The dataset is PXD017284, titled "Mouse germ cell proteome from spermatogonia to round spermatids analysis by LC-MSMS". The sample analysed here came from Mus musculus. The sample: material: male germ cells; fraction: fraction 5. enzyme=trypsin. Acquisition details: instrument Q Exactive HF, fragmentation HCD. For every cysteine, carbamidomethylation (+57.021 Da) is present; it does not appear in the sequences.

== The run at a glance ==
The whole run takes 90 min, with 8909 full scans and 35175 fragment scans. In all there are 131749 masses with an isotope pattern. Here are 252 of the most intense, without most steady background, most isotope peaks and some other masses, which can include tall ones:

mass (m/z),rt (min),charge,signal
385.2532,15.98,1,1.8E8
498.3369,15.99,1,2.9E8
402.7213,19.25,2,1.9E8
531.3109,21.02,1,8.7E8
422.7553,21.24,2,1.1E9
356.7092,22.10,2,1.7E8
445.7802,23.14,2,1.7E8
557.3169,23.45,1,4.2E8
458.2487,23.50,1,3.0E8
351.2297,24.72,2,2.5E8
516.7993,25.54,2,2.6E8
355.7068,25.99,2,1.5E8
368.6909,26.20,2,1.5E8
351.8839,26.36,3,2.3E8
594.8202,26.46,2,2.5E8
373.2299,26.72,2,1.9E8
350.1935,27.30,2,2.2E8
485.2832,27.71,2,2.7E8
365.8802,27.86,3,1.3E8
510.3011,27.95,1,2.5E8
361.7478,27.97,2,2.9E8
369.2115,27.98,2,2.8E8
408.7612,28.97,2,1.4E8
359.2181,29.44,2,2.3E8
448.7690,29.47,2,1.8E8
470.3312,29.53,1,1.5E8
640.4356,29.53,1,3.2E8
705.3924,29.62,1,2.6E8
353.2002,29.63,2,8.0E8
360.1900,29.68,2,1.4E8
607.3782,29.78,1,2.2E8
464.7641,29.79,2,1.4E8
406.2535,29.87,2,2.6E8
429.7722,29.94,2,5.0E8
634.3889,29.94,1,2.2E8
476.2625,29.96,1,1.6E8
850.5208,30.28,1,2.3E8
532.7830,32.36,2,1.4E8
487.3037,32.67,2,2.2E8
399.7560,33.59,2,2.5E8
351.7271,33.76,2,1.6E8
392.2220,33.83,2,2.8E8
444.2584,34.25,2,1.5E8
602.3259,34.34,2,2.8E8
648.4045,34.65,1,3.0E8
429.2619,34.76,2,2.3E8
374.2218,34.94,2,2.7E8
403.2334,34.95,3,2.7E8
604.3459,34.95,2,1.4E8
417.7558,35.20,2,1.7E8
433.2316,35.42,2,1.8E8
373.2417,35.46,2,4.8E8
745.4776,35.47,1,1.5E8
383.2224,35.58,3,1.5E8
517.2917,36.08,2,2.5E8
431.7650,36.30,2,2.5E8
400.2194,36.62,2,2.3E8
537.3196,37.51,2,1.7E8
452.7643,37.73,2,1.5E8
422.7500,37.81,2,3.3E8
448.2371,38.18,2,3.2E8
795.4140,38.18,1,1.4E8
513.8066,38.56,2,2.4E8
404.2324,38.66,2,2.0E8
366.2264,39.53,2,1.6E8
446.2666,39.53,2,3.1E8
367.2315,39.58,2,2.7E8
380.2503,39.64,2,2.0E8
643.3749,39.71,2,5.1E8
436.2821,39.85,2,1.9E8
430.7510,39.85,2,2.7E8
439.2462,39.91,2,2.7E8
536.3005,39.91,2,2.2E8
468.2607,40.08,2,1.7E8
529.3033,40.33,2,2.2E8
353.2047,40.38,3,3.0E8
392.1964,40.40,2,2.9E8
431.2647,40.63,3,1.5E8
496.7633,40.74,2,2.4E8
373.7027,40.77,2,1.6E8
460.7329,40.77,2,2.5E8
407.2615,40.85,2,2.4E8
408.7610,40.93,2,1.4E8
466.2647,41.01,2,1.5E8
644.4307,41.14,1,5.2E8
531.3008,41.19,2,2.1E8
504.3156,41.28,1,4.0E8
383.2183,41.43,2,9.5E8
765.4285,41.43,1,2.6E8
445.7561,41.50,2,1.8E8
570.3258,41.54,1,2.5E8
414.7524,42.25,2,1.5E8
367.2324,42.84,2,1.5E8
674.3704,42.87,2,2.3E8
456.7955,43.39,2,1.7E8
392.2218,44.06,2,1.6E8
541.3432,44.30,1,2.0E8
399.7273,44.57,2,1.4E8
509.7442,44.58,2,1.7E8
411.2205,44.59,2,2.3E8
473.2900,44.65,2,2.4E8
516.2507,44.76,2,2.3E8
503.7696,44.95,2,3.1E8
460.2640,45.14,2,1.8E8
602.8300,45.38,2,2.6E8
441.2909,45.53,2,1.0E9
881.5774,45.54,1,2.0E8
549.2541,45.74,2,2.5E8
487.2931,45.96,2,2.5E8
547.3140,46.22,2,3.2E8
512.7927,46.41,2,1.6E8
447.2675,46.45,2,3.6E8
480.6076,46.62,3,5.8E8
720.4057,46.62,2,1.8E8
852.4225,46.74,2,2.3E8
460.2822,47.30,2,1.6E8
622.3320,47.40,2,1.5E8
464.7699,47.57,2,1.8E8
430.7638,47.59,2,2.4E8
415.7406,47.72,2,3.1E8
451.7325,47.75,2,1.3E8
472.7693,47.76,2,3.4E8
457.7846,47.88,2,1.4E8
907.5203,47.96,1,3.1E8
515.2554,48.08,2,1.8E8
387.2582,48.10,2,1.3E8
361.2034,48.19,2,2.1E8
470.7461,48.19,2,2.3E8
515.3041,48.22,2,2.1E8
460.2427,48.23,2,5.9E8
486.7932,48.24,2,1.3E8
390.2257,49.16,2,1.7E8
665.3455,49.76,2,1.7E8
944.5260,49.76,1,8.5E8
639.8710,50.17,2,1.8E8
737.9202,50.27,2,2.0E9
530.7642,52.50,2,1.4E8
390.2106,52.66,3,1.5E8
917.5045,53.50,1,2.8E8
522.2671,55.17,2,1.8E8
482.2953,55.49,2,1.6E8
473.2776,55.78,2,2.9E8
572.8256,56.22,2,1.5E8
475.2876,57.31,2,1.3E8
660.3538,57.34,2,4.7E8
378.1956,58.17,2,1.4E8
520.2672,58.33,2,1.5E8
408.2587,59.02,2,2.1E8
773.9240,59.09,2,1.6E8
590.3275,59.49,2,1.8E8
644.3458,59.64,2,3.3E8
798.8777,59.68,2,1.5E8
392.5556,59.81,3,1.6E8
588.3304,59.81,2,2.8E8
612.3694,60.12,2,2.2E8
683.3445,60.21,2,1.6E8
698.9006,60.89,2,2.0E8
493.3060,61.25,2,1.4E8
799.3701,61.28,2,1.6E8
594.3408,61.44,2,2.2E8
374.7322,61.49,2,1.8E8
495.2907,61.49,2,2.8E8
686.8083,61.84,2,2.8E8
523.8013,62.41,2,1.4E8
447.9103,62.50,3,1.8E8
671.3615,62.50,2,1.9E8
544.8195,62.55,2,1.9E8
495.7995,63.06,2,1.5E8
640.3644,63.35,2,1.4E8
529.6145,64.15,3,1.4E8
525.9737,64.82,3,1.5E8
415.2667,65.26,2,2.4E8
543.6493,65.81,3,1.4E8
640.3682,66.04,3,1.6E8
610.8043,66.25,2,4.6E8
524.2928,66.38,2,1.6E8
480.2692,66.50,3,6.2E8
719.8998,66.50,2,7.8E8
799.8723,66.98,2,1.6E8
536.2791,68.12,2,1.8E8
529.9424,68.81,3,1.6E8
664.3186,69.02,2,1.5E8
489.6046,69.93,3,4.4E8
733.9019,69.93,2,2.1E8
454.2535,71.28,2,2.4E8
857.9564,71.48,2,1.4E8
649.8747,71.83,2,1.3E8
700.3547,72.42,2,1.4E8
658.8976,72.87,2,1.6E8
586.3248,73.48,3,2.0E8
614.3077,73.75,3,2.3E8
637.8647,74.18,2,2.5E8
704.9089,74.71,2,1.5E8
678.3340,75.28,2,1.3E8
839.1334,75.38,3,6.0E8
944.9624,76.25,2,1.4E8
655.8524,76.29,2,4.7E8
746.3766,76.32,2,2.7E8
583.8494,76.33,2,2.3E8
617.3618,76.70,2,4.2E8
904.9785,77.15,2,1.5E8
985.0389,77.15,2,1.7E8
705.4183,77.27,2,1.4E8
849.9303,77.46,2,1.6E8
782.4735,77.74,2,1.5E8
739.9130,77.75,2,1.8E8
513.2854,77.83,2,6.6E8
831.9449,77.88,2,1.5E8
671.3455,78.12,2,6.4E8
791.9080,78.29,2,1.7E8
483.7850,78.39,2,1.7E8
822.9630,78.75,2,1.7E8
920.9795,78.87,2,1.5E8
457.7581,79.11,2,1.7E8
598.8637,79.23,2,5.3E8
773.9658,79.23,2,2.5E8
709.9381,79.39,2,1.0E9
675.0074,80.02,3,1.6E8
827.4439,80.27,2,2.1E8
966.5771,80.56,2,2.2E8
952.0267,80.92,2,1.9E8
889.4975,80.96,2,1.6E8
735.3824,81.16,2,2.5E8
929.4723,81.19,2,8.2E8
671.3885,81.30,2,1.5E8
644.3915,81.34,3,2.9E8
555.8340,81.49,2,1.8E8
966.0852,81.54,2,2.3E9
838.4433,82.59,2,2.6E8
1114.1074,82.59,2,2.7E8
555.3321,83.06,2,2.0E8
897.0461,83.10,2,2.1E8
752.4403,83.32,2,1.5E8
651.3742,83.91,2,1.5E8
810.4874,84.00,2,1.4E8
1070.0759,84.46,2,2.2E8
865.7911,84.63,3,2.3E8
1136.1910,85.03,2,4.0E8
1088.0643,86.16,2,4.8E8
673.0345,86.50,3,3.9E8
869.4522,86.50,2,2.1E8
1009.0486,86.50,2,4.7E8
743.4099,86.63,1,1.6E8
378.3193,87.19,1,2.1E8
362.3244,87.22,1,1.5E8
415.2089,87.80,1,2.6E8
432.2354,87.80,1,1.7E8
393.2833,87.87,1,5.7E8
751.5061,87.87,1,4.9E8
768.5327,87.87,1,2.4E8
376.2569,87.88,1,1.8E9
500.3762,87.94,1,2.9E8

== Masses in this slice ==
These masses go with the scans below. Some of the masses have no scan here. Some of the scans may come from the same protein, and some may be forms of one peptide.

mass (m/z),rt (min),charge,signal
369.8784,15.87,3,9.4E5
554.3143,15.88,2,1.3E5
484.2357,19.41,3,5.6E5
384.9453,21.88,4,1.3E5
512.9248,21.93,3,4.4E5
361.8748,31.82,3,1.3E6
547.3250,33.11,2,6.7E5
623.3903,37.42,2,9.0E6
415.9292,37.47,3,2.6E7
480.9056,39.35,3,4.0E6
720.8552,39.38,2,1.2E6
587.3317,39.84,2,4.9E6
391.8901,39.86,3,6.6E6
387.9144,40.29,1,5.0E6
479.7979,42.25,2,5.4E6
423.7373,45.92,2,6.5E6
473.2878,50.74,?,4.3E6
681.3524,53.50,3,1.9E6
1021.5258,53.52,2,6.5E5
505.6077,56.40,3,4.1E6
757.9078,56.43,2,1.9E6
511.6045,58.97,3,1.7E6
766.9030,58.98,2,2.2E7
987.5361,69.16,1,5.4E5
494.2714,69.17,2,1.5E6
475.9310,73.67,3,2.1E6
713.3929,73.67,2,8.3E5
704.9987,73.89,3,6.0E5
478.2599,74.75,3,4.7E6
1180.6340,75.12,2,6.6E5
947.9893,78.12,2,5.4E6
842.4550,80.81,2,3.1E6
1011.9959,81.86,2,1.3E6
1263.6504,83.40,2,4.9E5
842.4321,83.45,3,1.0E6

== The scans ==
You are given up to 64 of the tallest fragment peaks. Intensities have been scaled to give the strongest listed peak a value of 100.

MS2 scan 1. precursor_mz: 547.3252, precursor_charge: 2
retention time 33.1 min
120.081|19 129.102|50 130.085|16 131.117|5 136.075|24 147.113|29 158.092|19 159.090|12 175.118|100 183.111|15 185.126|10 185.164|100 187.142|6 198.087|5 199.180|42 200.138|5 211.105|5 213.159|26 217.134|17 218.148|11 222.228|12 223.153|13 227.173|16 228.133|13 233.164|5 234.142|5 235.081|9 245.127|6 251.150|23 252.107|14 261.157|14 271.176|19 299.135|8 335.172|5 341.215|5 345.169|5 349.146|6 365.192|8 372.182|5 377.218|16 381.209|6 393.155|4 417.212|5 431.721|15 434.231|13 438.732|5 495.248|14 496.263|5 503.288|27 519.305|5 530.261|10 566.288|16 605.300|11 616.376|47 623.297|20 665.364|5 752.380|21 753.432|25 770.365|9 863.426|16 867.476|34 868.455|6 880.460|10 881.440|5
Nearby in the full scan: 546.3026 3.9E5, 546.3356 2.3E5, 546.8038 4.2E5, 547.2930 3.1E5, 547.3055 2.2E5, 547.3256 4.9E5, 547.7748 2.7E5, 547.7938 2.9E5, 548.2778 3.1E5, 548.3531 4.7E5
Fragment ions: 175.118 = y1 +R; 503.288 = y4 +NTL; 616.376 = y5 +L; 753.432 = y6 +H; 377.218 = y6++; 867.476 = y7 +N; 227.173 = b2 +IL; 341.215 = b3 +N; 158.092 = y1-NH3; 271.176 = y2-NH3; 199.180 = a2; 365.192 = internal-LNH
Candidate: ILNHLNTLR - firm, 99%

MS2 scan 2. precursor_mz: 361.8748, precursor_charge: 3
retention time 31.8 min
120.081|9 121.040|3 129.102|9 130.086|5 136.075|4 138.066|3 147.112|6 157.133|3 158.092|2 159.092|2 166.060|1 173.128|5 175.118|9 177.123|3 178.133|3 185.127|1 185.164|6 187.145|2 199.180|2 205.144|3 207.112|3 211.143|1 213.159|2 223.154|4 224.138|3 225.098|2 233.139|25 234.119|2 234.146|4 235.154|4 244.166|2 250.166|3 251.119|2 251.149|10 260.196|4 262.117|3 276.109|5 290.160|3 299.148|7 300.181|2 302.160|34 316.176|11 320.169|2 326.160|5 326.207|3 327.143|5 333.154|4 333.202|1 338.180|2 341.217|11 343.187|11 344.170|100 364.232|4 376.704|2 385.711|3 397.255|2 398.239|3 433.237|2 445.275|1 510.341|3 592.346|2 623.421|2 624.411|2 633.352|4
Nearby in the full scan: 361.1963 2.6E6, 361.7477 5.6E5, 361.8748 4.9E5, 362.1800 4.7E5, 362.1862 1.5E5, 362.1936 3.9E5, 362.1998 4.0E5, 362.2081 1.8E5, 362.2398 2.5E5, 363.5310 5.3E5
Fragment ions: 147.112 = y1 +K; 234.146 = y2 +S; 433.237 = y4 +AQ; 633.352 = y6 +SI; 385.711 = y7++ +H; 129.102 = y1-H2O; 130.086 = y1-NH3; 376.704 = y7-H2O++; 173.128 = a2
Candidate: LSLHSIAQSK - good, 85%

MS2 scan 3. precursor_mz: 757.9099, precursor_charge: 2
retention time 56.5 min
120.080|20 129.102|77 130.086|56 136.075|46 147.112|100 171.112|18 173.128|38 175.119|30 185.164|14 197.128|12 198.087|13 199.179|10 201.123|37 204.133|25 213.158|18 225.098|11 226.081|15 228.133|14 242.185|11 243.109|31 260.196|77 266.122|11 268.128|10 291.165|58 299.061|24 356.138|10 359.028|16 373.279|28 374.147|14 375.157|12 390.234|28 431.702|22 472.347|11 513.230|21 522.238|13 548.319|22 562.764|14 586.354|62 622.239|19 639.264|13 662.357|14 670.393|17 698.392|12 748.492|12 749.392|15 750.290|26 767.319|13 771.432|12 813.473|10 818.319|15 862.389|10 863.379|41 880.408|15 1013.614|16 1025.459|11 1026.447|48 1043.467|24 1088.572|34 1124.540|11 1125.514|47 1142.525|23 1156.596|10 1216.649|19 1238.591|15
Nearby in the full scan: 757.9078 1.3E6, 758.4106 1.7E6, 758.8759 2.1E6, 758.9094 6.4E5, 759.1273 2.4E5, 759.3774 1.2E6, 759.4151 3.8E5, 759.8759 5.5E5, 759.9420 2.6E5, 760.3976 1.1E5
Fragment ions: 147.112 = y1 +K; 260.196 = y2 +L; 373.279 = y3 +I; 472.347 = y4 +V; 748.492 = y6 +LY; 1013.614 = y8 +HQ; 243.109 = b2 +QN; 374.147 = b3 +M; 639.264 = b5 +QH; 767.319 = b6 +Q; 880.408 = b7 +L; 1043.467 = b8 +Y; 522.238 = b8++; 1142.525 = b9 +V; 129.102 = y1-H2O; 130.086 = y1-NH3; 242.185 = y2-H2O; 225.098 = b2-H2O; 226.081 = b2-NH3; 356.138 = b3-H2O; 622.239 = b5-NH3; 750.290 = b6-NH3; 375.157 = b6-H2O++; 862.389 = b7-H2O; 863.379 = b7-NH3; 431.702 = b7-H2O++; 1025.459 = b8-H2O; 1026.447 = b8-NH3; 513.230 = b8-H2O++; 1125.514 = b9-NH3; 562.764 = b9-H2O++; 1238.591 = b10-NH3; 749.392 = parent-NH3++; 185.164 = internal-VI-CO; 213.158 = internal-VI; 266.122 = internal-QH; 136.075 = Y immonium
Candidate: QNMQHQLYVILK - firm, 99%

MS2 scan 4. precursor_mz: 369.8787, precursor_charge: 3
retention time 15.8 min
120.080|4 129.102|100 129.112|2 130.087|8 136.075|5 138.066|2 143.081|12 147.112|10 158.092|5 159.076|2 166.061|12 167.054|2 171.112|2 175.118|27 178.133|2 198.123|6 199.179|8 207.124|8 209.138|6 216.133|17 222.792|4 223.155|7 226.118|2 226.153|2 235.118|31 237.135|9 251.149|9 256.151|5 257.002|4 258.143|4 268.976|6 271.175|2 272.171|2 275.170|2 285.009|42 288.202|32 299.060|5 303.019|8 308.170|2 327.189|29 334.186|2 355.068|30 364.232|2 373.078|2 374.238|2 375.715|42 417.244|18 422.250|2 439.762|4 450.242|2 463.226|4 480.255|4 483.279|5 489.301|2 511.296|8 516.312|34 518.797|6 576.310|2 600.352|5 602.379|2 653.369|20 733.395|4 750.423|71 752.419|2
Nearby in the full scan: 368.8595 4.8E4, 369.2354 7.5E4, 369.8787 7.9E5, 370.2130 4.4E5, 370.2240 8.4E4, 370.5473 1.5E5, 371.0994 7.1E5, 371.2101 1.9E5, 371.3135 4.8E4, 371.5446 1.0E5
Fragment ions: 175.118 = y1 +R; 288.202 = y2 +I; 417.244 = y3 +E; 516.312 = y4 +V; 653.369 = y5 +H; 327.189 = y5++; 750.423 = y6 +P; 375.715 = y6++; 439.762 = y7++ +K; 483.279 = y8++ +S; 518.797 = y9++ +A; 143.081 = b2 +AA; 158.092 = y1-NH3; 271.175 = y2-NH3; 733.395 = y6-NH3; 159.076 = internal-AS; 198.123 = internal-SK-H2O; 207.124 = internal-PH-CO; 209.138 = internal-HV-CO; 216.133 = internal-SK; 226.153 = internal-KP; 235.118 = internal-PH; 237.135 = internal-HV; 334.186 = internal-PHV; 450.242 = internal-SKPH; 463.226 = internal-PHVE; 576.310 = internal-PHVEI; 129.112 = R immonium
Candidate: AASKPHVEIR - firm, 99%

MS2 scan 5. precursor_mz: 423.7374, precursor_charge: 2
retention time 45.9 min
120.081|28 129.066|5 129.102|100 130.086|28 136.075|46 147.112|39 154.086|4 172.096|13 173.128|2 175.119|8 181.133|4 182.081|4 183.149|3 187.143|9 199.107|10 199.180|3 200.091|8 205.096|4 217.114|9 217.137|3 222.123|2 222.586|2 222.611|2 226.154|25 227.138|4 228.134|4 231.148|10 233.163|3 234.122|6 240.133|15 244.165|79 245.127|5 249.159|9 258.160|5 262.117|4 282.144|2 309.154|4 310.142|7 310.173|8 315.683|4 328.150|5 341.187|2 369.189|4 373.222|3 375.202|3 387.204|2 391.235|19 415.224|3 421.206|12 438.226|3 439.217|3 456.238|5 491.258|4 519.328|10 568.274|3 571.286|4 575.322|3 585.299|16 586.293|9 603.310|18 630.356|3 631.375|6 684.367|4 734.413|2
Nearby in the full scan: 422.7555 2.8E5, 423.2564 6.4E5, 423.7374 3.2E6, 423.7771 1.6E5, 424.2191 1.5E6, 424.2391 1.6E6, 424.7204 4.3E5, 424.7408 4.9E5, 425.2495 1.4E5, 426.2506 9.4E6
Fragment ions: no ion series assigned
Candidate: unassigned

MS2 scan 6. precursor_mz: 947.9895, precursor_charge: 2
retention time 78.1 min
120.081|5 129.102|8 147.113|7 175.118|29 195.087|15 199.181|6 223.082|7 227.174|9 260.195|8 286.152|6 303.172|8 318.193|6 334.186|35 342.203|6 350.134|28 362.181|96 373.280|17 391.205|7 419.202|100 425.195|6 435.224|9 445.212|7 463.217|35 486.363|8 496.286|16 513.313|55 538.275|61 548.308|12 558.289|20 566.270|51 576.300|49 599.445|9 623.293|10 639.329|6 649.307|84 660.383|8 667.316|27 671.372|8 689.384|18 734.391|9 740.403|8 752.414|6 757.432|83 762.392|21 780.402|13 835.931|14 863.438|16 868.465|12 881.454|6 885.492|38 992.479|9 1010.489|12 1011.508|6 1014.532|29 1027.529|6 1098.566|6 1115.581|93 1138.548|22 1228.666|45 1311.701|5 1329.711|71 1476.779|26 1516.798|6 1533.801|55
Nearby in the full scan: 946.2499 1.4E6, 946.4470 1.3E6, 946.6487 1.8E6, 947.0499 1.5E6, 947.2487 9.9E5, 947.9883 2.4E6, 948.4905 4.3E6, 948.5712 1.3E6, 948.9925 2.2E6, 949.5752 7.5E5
Fragment ions: 175.118 = y1 +R; 513.313 = y4 +PLQ; 660.383 = y5 +F; 757.432 = y6 +P; 885.492 = y7 +Q; 1014.532 = y8 +E; 1115.581 = y9 +T; 558.289 = y9++; 1228.666 = y10 +I; 1329.711 = y11 +T; 1476.779 = y12 +F; 1533.801 = y13 +G; 835.931 = y14++ +H; 362.181 = b3 +[Gln->pyro-Glu]-QLH; 419.202 = b4 +G; 566.270 = b5 +F; 667.316 = b6 +T; 780.402 = b7 +I; 881.454 = b8 +T; 1010.489 = b9 +E; 1138.548 = b10 +Q; 286.152 = y2-NH3; 496.286 = y4-NH3; 740.403 = y6-NH3; 868.465 = y7-NH3; 1311.701 = y11-H2O; 649.307 = b6-H2O; 762.392 = b7-H2O; 863.438 = b8-H2O; 992.479 = b9-H2O; 334.186 = a3; 391.205 = a4; 538.275 = a5; 195.087 = internal-HG; 120.081 = F immonium
Candidate: [Gln->pyro-Glu]-QLHGFTITEQPFPLQR - firm, 99%

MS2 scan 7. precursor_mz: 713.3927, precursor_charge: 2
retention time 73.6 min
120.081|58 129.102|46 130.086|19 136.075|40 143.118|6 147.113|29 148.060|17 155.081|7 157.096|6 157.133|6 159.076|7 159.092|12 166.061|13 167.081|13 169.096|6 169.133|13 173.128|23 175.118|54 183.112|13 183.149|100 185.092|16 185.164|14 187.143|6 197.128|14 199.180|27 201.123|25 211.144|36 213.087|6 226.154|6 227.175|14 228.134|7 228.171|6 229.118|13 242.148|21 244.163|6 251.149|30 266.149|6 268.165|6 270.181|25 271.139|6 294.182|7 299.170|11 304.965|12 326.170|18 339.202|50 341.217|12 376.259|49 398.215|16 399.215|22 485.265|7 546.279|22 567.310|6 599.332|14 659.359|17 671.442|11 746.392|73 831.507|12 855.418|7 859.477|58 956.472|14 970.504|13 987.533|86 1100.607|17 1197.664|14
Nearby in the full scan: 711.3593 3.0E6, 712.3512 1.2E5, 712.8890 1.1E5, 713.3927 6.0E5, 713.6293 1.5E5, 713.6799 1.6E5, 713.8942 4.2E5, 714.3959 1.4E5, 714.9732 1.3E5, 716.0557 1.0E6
Fragment ions: 175.118 = y1 +R; 399.215 = y3 +SH; 546.279 = y4 +F; 659.359 = y5 +I; 746.392 = y6 +S; 859.477 = y7 +L; 987.533 = y8 +Q; 1100.607 = y9 +I; 1197.664 = y10 +P; 599.332 = y10++; 229.118 = b2 +LD; 326.170 = b3 +P; 567.310 = b5 +IQ; 970.504 = y8-NH3; 485.265 = y8-H2O++; 201.123 = a2; 339.202 = internal-PIQ; 120.081 = F immonium
Candidate: LDPIQLSIFSHR - firm, 99%

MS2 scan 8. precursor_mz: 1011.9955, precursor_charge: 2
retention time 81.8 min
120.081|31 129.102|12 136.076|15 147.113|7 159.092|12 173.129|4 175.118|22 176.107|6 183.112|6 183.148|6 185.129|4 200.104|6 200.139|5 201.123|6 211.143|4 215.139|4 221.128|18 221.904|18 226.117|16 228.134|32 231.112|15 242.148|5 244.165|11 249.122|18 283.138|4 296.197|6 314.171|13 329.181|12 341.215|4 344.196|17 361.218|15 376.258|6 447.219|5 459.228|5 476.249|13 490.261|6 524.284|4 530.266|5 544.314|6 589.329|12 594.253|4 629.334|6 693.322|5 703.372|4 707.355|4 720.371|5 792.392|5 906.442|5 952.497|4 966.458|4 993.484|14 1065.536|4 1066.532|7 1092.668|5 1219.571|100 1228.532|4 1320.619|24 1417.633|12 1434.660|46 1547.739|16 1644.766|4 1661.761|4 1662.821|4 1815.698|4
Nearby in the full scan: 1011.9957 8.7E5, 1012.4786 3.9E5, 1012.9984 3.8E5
Fragment ions: 175.118 = y1 +R; 361.218 = y3 +SV; 490.261 = y4 +E; 720.371 = y6 +MV; 906.442 = y7 +W; 993.484 = y8 +S; 1219.571 = y10 +PE; 1320.619 = y11 +T; 1547.739 = y13 +LN; 249.122 = b2 +FT; 476.249 = b4 +LN; 589.329 = b5 +L; 703.372 = b6 +N; 1434.660 = b12; 231.112 = b2-H2O; 344.196 = b3-H2O; 459.228 = b4-NH3; 1417.633 = b12-NH3; 1644.766 = b14-H2O; 221.128 = a2; 200.139 = internal-LN-CO; 215.139 = internal-TL; 228.134 = internal-LN; 329.181 = internal-TLN; 341.215 = internal-LNL; 120.081 = F immonium; 159.092 = W immonium
Candidate: FTLNLNTPESWMVESVR - firm, 99%

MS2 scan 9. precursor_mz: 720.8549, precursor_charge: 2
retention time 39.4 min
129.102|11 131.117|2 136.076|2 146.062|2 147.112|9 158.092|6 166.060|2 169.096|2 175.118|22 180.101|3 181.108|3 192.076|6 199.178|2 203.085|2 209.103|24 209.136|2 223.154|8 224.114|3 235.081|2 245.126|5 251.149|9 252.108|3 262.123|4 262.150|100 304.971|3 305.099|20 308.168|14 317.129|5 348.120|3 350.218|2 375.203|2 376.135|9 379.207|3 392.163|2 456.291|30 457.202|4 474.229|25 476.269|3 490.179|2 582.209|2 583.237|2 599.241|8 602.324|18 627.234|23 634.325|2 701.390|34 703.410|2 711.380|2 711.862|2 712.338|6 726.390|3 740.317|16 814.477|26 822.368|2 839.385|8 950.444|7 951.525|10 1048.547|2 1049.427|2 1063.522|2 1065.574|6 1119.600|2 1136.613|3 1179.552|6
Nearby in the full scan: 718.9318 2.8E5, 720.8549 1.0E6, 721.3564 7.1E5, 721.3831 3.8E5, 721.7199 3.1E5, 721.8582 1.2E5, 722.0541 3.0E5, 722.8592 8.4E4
Fragment ions: 175.118 = y1 +R; 262.150 = y2 +S; 474.229 = y4 +PD; 602.324 = y5 +K; 701.390 = y6 +V; 814.477 = y7 +L; 951.525 = y8 +H; 476.269 = y8++; 1065.574 = y9 +N; 1136.613 = y10 +A; 634.325 = y11++ +M; 305.099 = b2 +[Acetyl]-MM; 376.135 = b3 +A; 490.179 = b4 +N; 627.234 = b5 +H; 740.317 = b6 +L; 839.385 = b7 +V; 1179.552 = b10 +KPD; 158.092 = y1-NH3; 245.126 = y2-NH3; 457.202 = y4-NH3; 1048.547 = y9-NH3; 822.368 = b7-NH3; 950.444 = b8-NH3; 146.062 = a1; 599.241 = a5; 712.338 = parent-NH3++; 203.085 = internal-MA; 223.154 = internal-HL-CO; 224.114 = internal-NH-CO; 251.149 = internal-HL; 252.108 = internal-NH; 350.218 = internal-HLV
Candidate: [Acetyl]-MMANHLVKPDSR - firm, 99%

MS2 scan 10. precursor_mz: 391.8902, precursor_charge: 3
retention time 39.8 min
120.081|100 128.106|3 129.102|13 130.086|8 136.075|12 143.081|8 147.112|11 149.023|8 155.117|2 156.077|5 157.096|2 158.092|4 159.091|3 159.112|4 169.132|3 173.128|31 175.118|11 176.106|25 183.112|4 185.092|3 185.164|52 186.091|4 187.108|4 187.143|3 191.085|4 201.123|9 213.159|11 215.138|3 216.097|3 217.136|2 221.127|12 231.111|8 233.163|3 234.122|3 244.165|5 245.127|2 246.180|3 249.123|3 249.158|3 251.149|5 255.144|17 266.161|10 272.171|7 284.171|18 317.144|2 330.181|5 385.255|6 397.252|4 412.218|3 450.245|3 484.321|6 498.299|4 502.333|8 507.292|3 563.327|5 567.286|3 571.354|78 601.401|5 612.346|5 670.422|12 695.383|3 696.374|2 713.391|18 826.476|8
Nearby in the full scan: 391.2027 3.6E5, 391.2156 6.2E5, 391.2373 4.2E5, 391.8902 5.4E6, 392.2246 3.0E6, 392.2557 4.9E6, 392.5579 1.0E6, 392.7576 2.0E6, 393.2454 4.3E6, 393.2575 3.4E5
Fragment ions: 147.112 = y1 +K; 284.171 = y2 +H; 397.252 = y3 +L; 498.299 = y4 +T; 612.346 = y5 +N; 713.391 = y6 +T; 826.476 = y7 +I; 249.123 = b2 +FT; 129.102 = y1-H2O; 130.086 = y1-NH3; 266.161 = y2-H2O; 695.383 = y6-H2O; 231.111 = b2-H2O; 330.181 = b3-H2O; 221.127 = a2; 317.144 = internal-TNT; 120.081 = F immonium
Candidate: FTVITNTLHK - firm, 99%

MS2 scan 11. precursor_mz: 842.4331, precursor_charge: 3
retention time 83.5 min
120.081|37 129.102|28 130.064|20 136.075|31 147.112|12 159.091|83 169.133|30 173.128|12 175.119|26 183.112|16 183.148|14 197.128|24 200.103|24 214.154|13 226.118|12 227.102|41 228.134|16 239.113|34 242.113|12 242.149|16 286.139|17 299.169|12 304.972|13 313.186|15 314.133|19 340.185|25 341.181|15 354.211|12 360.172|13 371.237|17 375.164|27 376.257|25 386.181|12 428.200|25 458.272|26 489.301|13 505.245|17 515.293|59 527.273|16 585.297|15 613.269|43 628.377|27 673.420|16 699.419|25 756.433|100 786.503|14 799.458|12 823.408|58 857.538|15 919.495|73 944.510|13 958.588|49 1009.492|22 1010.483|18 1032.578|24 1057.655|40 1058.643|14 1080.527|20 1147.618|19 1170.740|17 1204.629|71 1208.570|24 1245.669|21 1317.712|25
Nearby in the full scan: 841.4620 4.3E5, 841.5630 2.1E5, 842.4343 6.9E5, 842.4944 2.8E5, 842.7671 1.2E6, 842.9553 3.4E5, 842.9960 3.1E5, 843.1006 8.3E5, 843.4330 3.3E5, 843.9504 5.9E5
Fragment ions: 175.119 = y1 +R; 371.237 = y3 +PV; 458.272 = y4 +S; 515.293 = y5 +G; 628.377 = y6 +I; 699.419 = y7 +A; 756.433 = y8 +G; 919.495 = y9 +Y; 1032.578 = y10 +L; 1147.618 = y11 +D; 1204.629 = y12 +G; 1317.712 = y13 +L; 239.113 = b2 +TH; 613.269 = b5 +PYN; 823.408 = b7 +PL; 1009.492 = b8 +W; 505.245 = b8++; 1080.527 = b9 +A; 1208.570 = b10 +Q; 354.211 = y3-NH3; 169.133 = internal-PV-CO; 197.128 = internal-PV; 200.103 = internal-AQ; 214.154 = internal-QL-CO; 242.113 = internal-GSP; 242.149 = internal-QL; 286.139 = internal-LGD; 299.169 = internal-QLG; 313.186 = internal-AQL; 341.181 = internal-GSPV; 375.164 = internal-PYN; 386.181 = internal-WAQ; 585.297 = internal-PYNPL; 136.075 = Y immonium; 159.091 = W immonium
Candidate: THPYNPLWAQLGDLYGAIGSPVR - firm, 99%

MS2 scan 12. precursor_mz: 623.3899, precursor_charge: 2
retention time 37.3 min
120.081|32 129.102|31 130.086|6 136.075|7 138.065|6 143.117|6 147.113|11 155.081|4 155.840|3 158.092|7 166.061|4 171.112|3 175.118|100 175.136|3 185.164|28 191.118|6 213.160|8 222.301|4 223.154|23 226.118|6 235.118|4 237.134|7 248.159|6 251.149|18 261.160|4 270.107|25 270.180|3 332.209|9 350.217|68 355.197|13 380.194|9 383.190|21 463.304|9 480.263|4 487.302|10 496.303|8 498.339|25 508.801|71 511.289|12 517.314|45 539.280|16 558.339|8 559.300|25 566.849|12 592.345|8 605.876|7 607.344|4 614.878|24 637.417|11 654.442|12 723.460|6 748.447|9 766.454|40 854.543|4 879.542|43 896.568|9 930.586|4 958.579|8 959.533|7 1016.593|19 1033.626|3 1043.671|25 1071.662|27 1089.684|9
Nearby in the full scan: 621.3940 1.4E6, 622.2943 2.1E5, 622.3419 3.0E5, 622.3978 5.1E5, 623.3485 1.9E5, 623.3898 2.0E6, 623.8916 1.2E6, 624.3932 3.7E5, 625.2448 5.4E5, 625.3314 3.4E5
Fragment ions: 175.118 = y1 +R; 498.339 = y4 +PIL; 654.442 = y5 +R; 896.568 = y7 +IE; 1033.626 = y8 +H; 517.314 = y8++; 566.849 = y9++ +V; 213.160 = b2 +LV; 350.217 = b3 +H; 463.304 = b4 +I; 592.345 = b5 +E; 748.447 = b6 +R; 958.579 = b8 +PI; 1071.662 = b9 +L; 158.092 = y1-NH3; 637.417 = y5-NH3; 766.454 = y6-NH3; 879.542 = y7-NH3; 1016.593 = y8-NH3; 508.801 = y8-NH3++; 558.339 = y9-NH3++; 332.209 = b3-H2O; 185.164 = a2; 930.586 = a8; 1043.671 = a9; 614.878 = parent-NH3++; 223.154 = internal-HI-CO; 237.134 = internal-VH; 251.149 = internal-HI; 380.194 = internal-HIE
Candidate: LVHIERPILR - firm, 99%

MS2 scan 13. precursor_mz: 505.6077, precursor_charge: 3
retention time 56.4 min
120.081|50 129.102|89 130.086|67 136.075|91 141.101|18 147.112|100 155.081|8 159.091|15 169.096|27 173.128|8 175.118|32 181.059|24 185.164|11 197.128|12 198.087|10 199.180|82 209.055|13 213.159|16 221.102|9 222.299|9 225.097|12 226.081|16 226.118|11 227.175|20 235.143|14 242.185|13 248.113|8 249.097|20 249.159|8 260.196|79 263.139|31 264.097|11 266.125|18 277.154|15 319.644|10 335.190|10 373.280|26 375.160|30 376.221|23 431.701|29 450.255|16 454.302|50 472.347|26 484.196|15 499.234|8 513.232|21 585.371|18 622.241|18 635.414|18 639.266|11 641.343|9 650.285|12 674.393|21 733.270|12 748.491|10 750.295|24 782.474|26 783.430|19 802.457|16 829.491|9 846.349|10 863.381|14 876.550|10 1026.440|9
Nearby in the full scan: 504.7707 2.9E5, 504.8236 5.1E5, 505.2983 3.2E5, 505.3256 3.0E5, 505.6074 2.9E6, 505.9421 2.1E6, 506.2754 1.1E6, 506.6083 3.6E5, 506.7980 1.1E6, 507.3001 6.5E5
Same neutral mass as scan 3, in a different charge state and at about the same time. Shared peaks include that scan's b5, y1, y2, y3, y4 and y6.
Fragment ions: 147.112 = y1 +K; 260.196 = y2 +L; 373.280 = y3 +I; 472.347 = y4 +V; 635.414 = y5 +Y; 748.491 = y6 +L; 876.550 = y7 +Q; 639.266 = b5; 129.102 = y1-H2O; 130.086 = y1-NH3; 242.185 = y2-H2O; 225.097 = b2-H2O; 226.081 = b2-NH3; 484.196 = b4-H2O; 622.241 = b5-NH3; 750.295 = b6-NH3; 375.160 = b6-H2O++; 863.381 = b7-NH3; 431.701 = b7-H2O++; 1026.440 = b8-NH3; 513.232 = b8-H2O++; 185.164 = internal-VI-CO; 199.180 = internal-IL-CO; 213.159 = internal-VI; 227.175 = internal-IL; 235.143 = internal-YV-CO; 249.159 = internal-LY-CO; 263.139 = internal-YV; 266.125 = internal-QH; 277.154 = internal-LY; 376.221 = internal-LYV; 136.075 = Y immonium
Candidate: QNMQHQLYVILK - firm, 99%

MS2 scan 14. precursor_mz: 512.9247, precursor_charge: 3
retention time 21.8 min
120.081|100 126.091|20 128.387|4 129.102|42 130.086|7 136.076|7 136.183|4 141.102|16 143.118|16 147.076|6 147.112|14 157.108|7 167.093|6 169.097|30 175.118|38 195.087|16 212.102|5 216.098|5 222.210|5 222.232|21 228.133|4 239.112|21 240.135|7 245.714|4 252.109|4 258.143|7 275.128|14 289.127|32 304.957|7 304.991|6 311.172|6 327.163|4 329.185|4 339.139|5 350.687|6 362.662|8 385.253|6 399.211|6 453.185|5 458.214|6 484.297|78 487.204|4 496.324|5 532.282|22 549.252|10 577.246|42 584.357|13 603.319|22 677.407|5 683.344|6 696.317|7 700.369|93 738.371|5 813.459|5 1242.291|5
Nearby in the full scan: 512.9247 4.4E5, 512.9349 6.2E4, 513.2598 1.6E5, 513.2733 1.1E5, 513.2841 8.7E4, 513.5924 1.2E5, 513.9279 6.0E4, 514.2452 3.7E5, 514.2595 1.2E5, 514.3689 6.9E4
Fragment ions: 175.118 = y1 +R; 532.282 = y5; 603.319 = y6 +A; 700.369 = y7 +P; 350.687 = y7++; 813.459 = y8 +I; 239.112 = b2 +TH; 577.246 = b6; 289.127 = b6++; 362.662 = b7++ +F; 157.108 = y1-H2O; 683.344 = y7-NH3; 549.252 = a6; 141.102 = internal-PA-CO; 167.093 = internal-GH-CO; 169.097 = internal-PA; 195.087 = internal-GH; 216.098 = internal-SQ; 240.135 = internal-PAA; 252.109 = internal-GGH; 311.172 = internal-PAAA; 339.139 = internal-HSGG; 120.081 = F immonium
Candidate: THSGGHFIPAAASQR - firm, 99%

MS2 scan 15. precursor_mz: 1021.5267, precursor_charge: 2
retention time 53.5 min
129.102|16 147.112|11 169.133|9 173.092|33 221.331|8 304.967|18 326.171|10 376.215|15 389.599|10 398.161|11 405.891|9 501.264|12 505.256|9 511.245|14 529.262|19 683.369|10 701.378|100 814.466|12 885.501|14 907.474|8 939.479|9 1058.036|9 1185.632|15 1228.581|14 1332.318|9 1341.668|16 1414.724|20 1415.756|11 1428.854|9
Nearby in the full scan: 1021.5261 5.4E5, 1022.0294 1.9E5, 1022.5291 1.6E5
Fragment ions: 147.112 = y1 +K; 376.215 = y3 +TQ; 505.256 = y4 +E; 701.378 = y6 +PV; 814.466 = y7 +L; 885.501 = y8 +A; 1185.632 = y10 +YH; 1414.724 = y12 +TQ; 173.092 = b2 +TA; 529.262 = b6; 1228.581 = b12; 1341.668 = b13 +L; 129.102 = y1-H2O; 683.369 = y6-H2O; 398.161 = b5-H2O; 511.245 = b6-H2O; 939.479 = b18-H2O++; 501.264 = a6; 326.171 = internal-PVE
Candidate: TAADGLVTQYHALPVETQK - firm, 99%

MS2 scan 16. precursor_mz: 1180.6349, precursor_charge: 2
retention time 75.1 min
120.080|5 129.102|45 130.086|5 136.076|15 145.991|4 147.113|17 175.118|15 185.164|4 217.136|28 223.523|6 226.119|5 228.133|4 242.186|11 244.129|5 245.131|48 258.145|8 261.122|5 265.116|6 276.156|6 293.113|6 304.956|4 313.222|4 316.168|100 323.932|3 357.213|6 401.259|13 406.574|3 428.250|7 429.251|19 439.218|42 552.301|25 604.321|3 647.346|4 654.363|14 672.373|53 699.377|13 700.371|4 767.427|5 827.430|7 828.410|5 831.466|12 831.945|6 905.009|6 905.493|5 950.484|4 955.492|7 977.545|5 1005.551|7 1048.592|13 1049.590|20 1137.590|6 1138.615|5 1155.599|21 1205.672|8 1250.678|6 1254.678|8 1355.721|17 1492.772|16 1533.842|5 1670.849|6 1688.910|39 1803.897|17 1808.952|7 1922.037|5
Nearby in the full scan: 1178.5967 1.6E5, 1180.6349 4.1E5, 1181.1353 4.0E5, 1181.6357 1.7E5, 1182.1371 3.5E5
Fragment ions: 147.113 = y1 +K; 276.156 = y2 +E; 439.218 = y3 +Y; 552.301 = y4 +I; 699.377 = y5 +F; 827.430 = y6 +Q; 955.492 = y7 +Q; 1155.599 = y9 +SL; 1254.678 = y10 +V; 1355.721 = y11 +T; 1492.772 = y12 +H; 1688.910 = y14 +PV; 1803.897 = y15 +D; 245.131 = b2 +ML; 316.168 = b3 +A; 429.251 = b4 +L; 672.373 = b6 +KD; 1005.551 = b9 +PVH; 1205.672 = b11 +TV; 1533.842 = b14 +SLQ; 767.427 = b14++; 831.466 = b15++ +Q; 1808.952 = b16 +F; 1922.037 = b17 +I; 129.102 = y1-H2O; 130.086 = y1-NH3; 258.145 = y2-H2O; 1137.590 = y9-H2O; 654.363 = b6-H2O; 217.136 = a2; 401.259 = a4; 242.186 = internal-LK; 244.129 = internal-KD; 265.116 = internal-YE-CO; 293.113 = internal-YE; 313.222 = internal-ALK; 357.213 = internal-LKD; 428.250 = internal-ALKD; 120.080 = F immonium; 136.076 = Y immonium
Candidate: MLALKDPVHTVSLQQFIYEK - firm, 99%

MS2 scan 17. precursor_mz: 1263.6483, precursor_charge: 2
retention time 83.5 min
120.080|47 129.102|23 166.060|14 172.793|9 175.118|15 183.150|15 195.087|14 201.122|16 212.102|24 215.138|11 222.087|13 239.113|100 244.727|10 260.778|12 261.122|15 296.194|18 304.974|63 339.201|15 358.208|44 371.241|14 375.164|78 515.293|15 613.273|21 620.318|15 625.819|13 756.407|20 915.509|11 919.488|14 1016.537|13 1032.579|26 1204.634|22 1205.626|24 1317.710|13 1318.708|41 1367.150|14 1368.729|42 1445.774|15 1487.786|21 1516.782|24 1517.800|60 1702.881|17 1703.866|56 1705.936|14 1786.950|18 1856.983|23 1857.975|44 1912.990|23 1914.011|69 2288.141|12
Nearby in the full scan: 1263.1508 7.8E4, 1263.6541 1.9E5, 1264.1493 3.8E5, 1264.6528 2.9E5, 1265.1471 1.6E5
Fragment ions: 175.118 = y1 +R; 371.241 = y3 +PV; 515.293 = y5 +GS; 919.488 = y9; 1032.579 = y10 +L; 1204.634 = y12 +GD; 1317.710 = y13 +L; 1445.774 = y14 +Q; 1516.782 = y15 +A; 1702.881 = y16 +W; 239.113 = b2 +TH; 613.273 = b5 +PYN; 375.164 = internal-PYN; 1318.708 = y13 isotope
Candidate: THPYNPLWAQLGDLYGAIGSPVR picked at isotope +1 - good, 95%

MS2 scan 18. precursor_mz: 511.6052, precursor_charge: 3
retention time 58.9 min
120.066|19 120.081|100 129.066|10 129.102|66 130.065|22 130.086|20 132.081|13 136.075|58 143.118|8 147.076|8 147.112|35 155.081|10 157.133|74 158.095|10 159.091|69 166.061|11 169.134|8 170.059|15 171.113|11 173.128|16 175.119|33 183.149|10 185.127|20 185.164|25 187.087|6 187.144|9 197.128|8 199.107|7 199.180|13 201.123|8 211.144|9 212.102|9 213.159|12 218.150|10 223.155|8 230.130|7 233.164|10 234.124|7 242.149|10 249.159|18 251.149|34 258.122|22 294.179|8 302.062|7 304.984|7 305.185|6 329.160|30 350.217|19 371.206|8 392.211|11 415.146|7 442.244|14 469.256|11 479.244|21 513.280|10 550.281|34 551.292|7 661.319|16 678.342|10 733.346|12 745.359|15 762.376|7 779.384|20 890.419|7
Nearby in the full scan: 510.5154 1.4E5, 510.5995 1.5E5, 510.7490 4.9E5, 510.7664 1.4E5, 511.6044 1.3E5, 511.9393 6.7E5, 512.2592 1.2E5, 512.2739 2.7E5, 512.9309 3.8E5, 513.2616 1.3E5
Fragment ions: 147.112 = y1 +K; 218.150 = y2 +A; 305.185 = y3 +S; 392.211 = y4 +S; 479.244 = y5 +S; 550.281 = y6 +A; 678.342 = y7 +Q; 779.384 = y8 +T; 185.127 = b2 +AI; 371.206 = b3 +W; 442.244 = b4 +A; 513.280 = b5 +A; 129.102 = y1-H2O; 130.086 = y1-NH3; 201.123 = y2-NH3; 661.319 = y7-NH3; 890.419 = y9-NH3; 157.133 = a2; 329.160 = internal-WAA; 159.091 = W immonium
Candidate: AIWAALQTQASSSAK - firm, 99%

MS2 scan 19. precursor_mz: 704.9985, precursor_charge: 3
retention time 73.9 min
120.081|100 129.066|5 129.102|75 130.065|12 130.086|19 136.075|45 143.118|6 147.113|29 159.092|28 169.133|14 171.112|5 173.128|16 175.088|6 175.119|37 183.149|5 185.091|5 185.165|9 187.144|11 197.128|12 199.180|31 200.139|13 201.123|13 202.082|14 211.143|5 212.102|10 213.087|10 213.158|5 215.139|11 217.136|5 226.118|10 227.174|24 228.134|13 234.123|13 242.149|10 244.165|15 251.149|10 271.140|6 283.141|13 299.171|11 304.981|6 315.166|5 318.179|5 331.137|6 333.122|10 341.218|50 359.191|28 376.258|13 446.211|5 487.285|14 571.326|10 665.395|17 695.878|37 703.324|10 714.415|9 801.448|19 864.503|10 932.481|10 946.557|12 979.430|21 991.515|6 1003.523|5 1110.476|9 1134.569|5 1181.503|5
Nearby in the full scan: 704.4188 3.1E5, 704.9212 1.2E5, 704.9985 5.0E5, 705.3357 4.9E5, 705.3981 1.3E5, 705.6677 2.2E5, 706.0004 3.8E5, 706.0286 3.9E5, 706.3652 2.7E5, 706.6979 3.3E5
Fragment ions: 147.113 = y1 +K; 359.191 = y3 +PD; 487.285 = y4 +K; 714.415 = y6 +NI; 801.448 = y7 +S; 932.481 = y8 +M; 1003.523 = y9 +A; 1134.569 = y10 +M; 703.324 = b5; 979.430 = b7 +FE; 1110.476 = b8 +M; 1181.503 = b9 +A; 129.102 = y1-H2O; 130.086 = y1-NH3; 315.166 = internal-SNI; 333.122 = internal-MSN; 120.081 = F immonium; 159.092 = W immonium
Candidate: KWMEQFEMAMSNIKPDK - firm, 99%

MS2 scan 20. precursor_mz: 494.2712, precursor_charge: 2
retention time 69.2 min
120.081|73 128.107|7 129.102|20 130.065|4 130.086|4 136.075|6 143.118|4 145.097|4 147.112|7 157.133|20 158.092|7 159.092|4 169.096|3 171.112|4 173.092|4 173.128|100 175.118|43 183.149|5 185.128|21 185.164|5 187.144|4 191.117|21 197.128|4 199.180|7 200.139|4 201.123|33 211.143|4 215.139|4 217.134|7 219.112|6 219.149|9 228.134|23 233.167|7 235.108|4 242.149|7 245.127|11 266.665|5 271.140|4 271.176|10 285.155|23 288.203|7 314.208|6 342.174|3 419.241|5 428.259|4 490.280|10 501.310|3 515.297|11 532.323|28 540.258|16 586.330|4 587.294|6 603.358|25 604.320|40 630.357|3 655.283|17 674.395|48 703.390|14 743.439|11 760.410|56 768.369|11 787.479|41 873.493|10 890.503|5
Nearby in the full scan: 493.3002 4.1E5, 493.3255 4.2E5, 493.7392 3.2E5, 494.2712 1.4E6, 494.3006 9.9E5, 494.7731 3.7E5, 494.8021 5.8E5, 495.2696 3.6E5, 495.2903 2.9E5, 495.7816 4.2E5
Fragment ions: 175.118 = y1 +R; 288.203 = y2 +L; 419.241 = y3 +M; 490.280 = y4 +A; 604.320 = y5 +N; 703.390 = y6 +V; 760.410 = y7 +G; 873.493 = y8 +L; 228.134 = b2 +[Carbamyl]-AL; 285.155 = b3 +G; 158.092 = y1-NH3; 271.176 = y2-NH3; 587.294 = y5-NH3; 200.139 = a2; 271.140 = internal-GVN; 342.174 = internal-GVNA
Candidate: [Carbamyl]-ALGVNAMLR - good, 85%

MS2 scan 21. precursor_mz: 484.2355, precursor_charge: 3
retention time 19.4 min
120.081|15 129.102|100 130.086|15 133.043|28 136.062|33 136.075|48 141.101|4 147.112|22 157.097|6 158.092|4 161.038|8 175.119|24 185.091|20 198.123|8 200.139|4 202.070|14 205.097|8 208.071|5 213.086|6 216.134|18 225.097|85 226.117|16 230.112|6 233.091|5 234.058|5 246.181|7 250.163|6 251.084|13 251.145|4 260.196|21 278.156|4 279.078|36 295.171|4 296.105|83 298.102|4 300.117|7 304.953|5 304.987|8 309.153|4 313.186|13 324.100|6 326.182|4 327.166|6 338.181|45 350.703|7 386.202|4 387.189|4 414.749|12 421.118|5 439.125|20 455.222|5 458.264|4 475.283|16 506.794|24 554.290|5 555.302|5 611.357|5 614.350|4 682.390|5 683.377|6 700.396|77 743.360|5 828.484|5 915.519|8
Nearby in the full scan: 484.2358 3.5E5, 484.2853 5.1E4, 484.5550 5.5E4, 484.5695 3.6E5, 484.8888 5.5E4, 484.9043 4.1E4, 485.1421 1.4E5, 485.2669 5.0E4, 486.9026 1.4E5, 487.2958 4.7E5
Fragment ions: 147.112 = y1 +K; 246.181 = y2 +V; 475.283 = y4 +TQ; 700.396 = y6 +PQ; 350.703 = y6++; 828.484 = y7 +K; 414.749 = y7++; 915.519 = y8 +S; 458.264 = y8++; 506.794 = y9++ +P; 324.100 = b2 +CY; 439.125 = b3 +D; 129.102 = y1-H2O; 130.086 = y1-NH3; 682.390 = y6-H2O; 683.377 = y6-NH3; 555.302 = y10-H2O++; 421.118 = b3-H2O; 133.043 = a1; 296.105 = a2; 300.117 = internal-DPS; 309.153 = internal-PQT-H2O; 313.186 = internal-PSK; 327.166 = internal-PQT; 455.222 = internal-PQTQ; 554.290 = internal-PQTQV; 136.075 = Y immonium
Candidate: CYDPSKPQTQVK - firm, 99%

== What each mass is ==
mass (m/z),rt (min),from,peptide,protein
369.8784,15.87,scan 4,AASKPHVEIR,Crabp1
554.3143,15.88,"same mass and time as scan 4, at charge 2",AASKPHVEIR,Crabp1
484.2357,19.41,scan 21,CYDPSKPQTQVK,Dbr1
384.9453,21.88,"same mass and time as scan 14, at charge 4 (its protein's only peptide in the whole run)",THSGGHFIPAAASQR,Ovca2 (rests on one peptide)
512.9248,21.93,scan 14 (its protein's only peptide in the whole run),THSGGHFIPAAASQR,Ovca2 (rests on one peptide)
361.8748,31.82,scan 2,LSLHSIAQSK,Vav2
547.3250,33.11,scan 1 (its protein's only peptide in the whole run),ILNHLNTLR,Trim26 (rests on one peptide)
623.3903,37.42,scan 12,LVHIERPILR,Dnpep
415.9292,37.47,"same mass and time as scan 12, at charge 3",LVHIERPILR,Dnpep
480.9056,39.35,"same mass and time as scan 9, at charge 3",[Acetyl]-MMANHLVKPDSR,Tex12
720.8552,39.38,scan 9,[Acetyl]-MMANHLVKPDSR,Tex12
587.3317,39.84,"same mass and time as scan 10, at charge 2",FTVITNTLHK,Tex12
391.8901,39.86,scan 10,FTVITNTLHK,Tex12
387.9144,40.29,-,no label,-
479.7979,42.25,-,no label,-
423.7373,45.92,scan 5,no label,-
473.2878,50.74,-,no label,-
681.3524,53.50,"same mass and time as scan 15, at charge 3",TAADGLVTQYHALPVETQK,Abhd10
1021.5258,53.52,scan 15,TAADGLVTQYHALPVETQK,Abhd10
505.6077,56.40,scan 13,QNMQHQLYVILK,Cep55
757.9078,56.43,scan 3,QNMQHQLYVILK,Cep55
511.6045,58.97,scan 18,AIWAALQTQASSSAK,Uggt1
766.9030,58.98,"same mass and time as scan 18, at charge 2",AIWAALQTQASSSAK,Uggt1
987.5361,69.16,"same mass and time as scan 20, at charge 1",[Carbamyl]-ALGVNAMLR,Crabp1
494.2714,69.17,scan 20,[Carbamyl]-ALGVNAMLR,Crabp1
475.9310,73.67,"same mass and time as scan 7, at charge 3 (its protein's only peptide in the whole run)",LDPIQLSIFSHR,Oplah (rests on one peptide)
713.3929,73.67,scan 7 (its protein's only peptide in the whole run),LDPIQLSIFSHR,Oplah (rests on one peptide)
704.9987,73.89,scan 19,KWMEQFEMAMSNIKPDK,Vav2
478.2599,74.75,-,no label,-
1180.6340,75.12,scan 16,MLALKDPVHTVSLQQFIYEK,Ipo11
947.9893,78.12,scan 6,[Gln->pyro-Glu]-QLHGFTITEQPFPLQR,Cep55
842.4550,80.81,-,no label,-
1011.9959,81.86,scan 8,FTLNLNTPESWMVESVR,Uggt1
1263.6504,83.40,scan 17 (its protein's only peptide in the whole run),THPYNPLWAQLGDLYGAIGSPVR picked at isotope +1,Fnip1 (or a close relative) (rests on one peptide)
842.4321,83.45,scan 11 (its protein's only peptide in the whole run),THPYNPLWAQLGDLYGAIGSPVR,Fnip1 (or a close relative) (rests on one peptide)

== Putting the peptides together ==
- Scans 2 and 19: 2 peptides of Guanine nucleotide exchange factor VAV2 (Vav2, Q60992). These scans cover residues 115-124 and 492-508 of its 868 residues.
- Scans 3, 6 and 13: 2 peptides of Centrosomal protein of 55 kDa (Cep55, Q8BT07). These scans cover residues 370-381 and 398-413 of its 462 residues.
- Scans 4 and 20: 2 peptides of Cellular retinoic acid-binding protein 1 (Crabp1, P62965). These scans cover residues 22-30 and 36-45 of its 137 residues.
- Scans 8 and 18: 2 peptides of UDP-glucose:glycoprotein glucosyltransferase 1 (Uggt1, Q6P5E4). These scans cover residues 813-827 and 1070-1086 of its 1551 residues.
- Scans 9 and 10: 2 peptides of Testis-expressed protein 12 (Tex12, Q9CR81). These scans cover residues 1-12 and 114-123 of its 123 residues.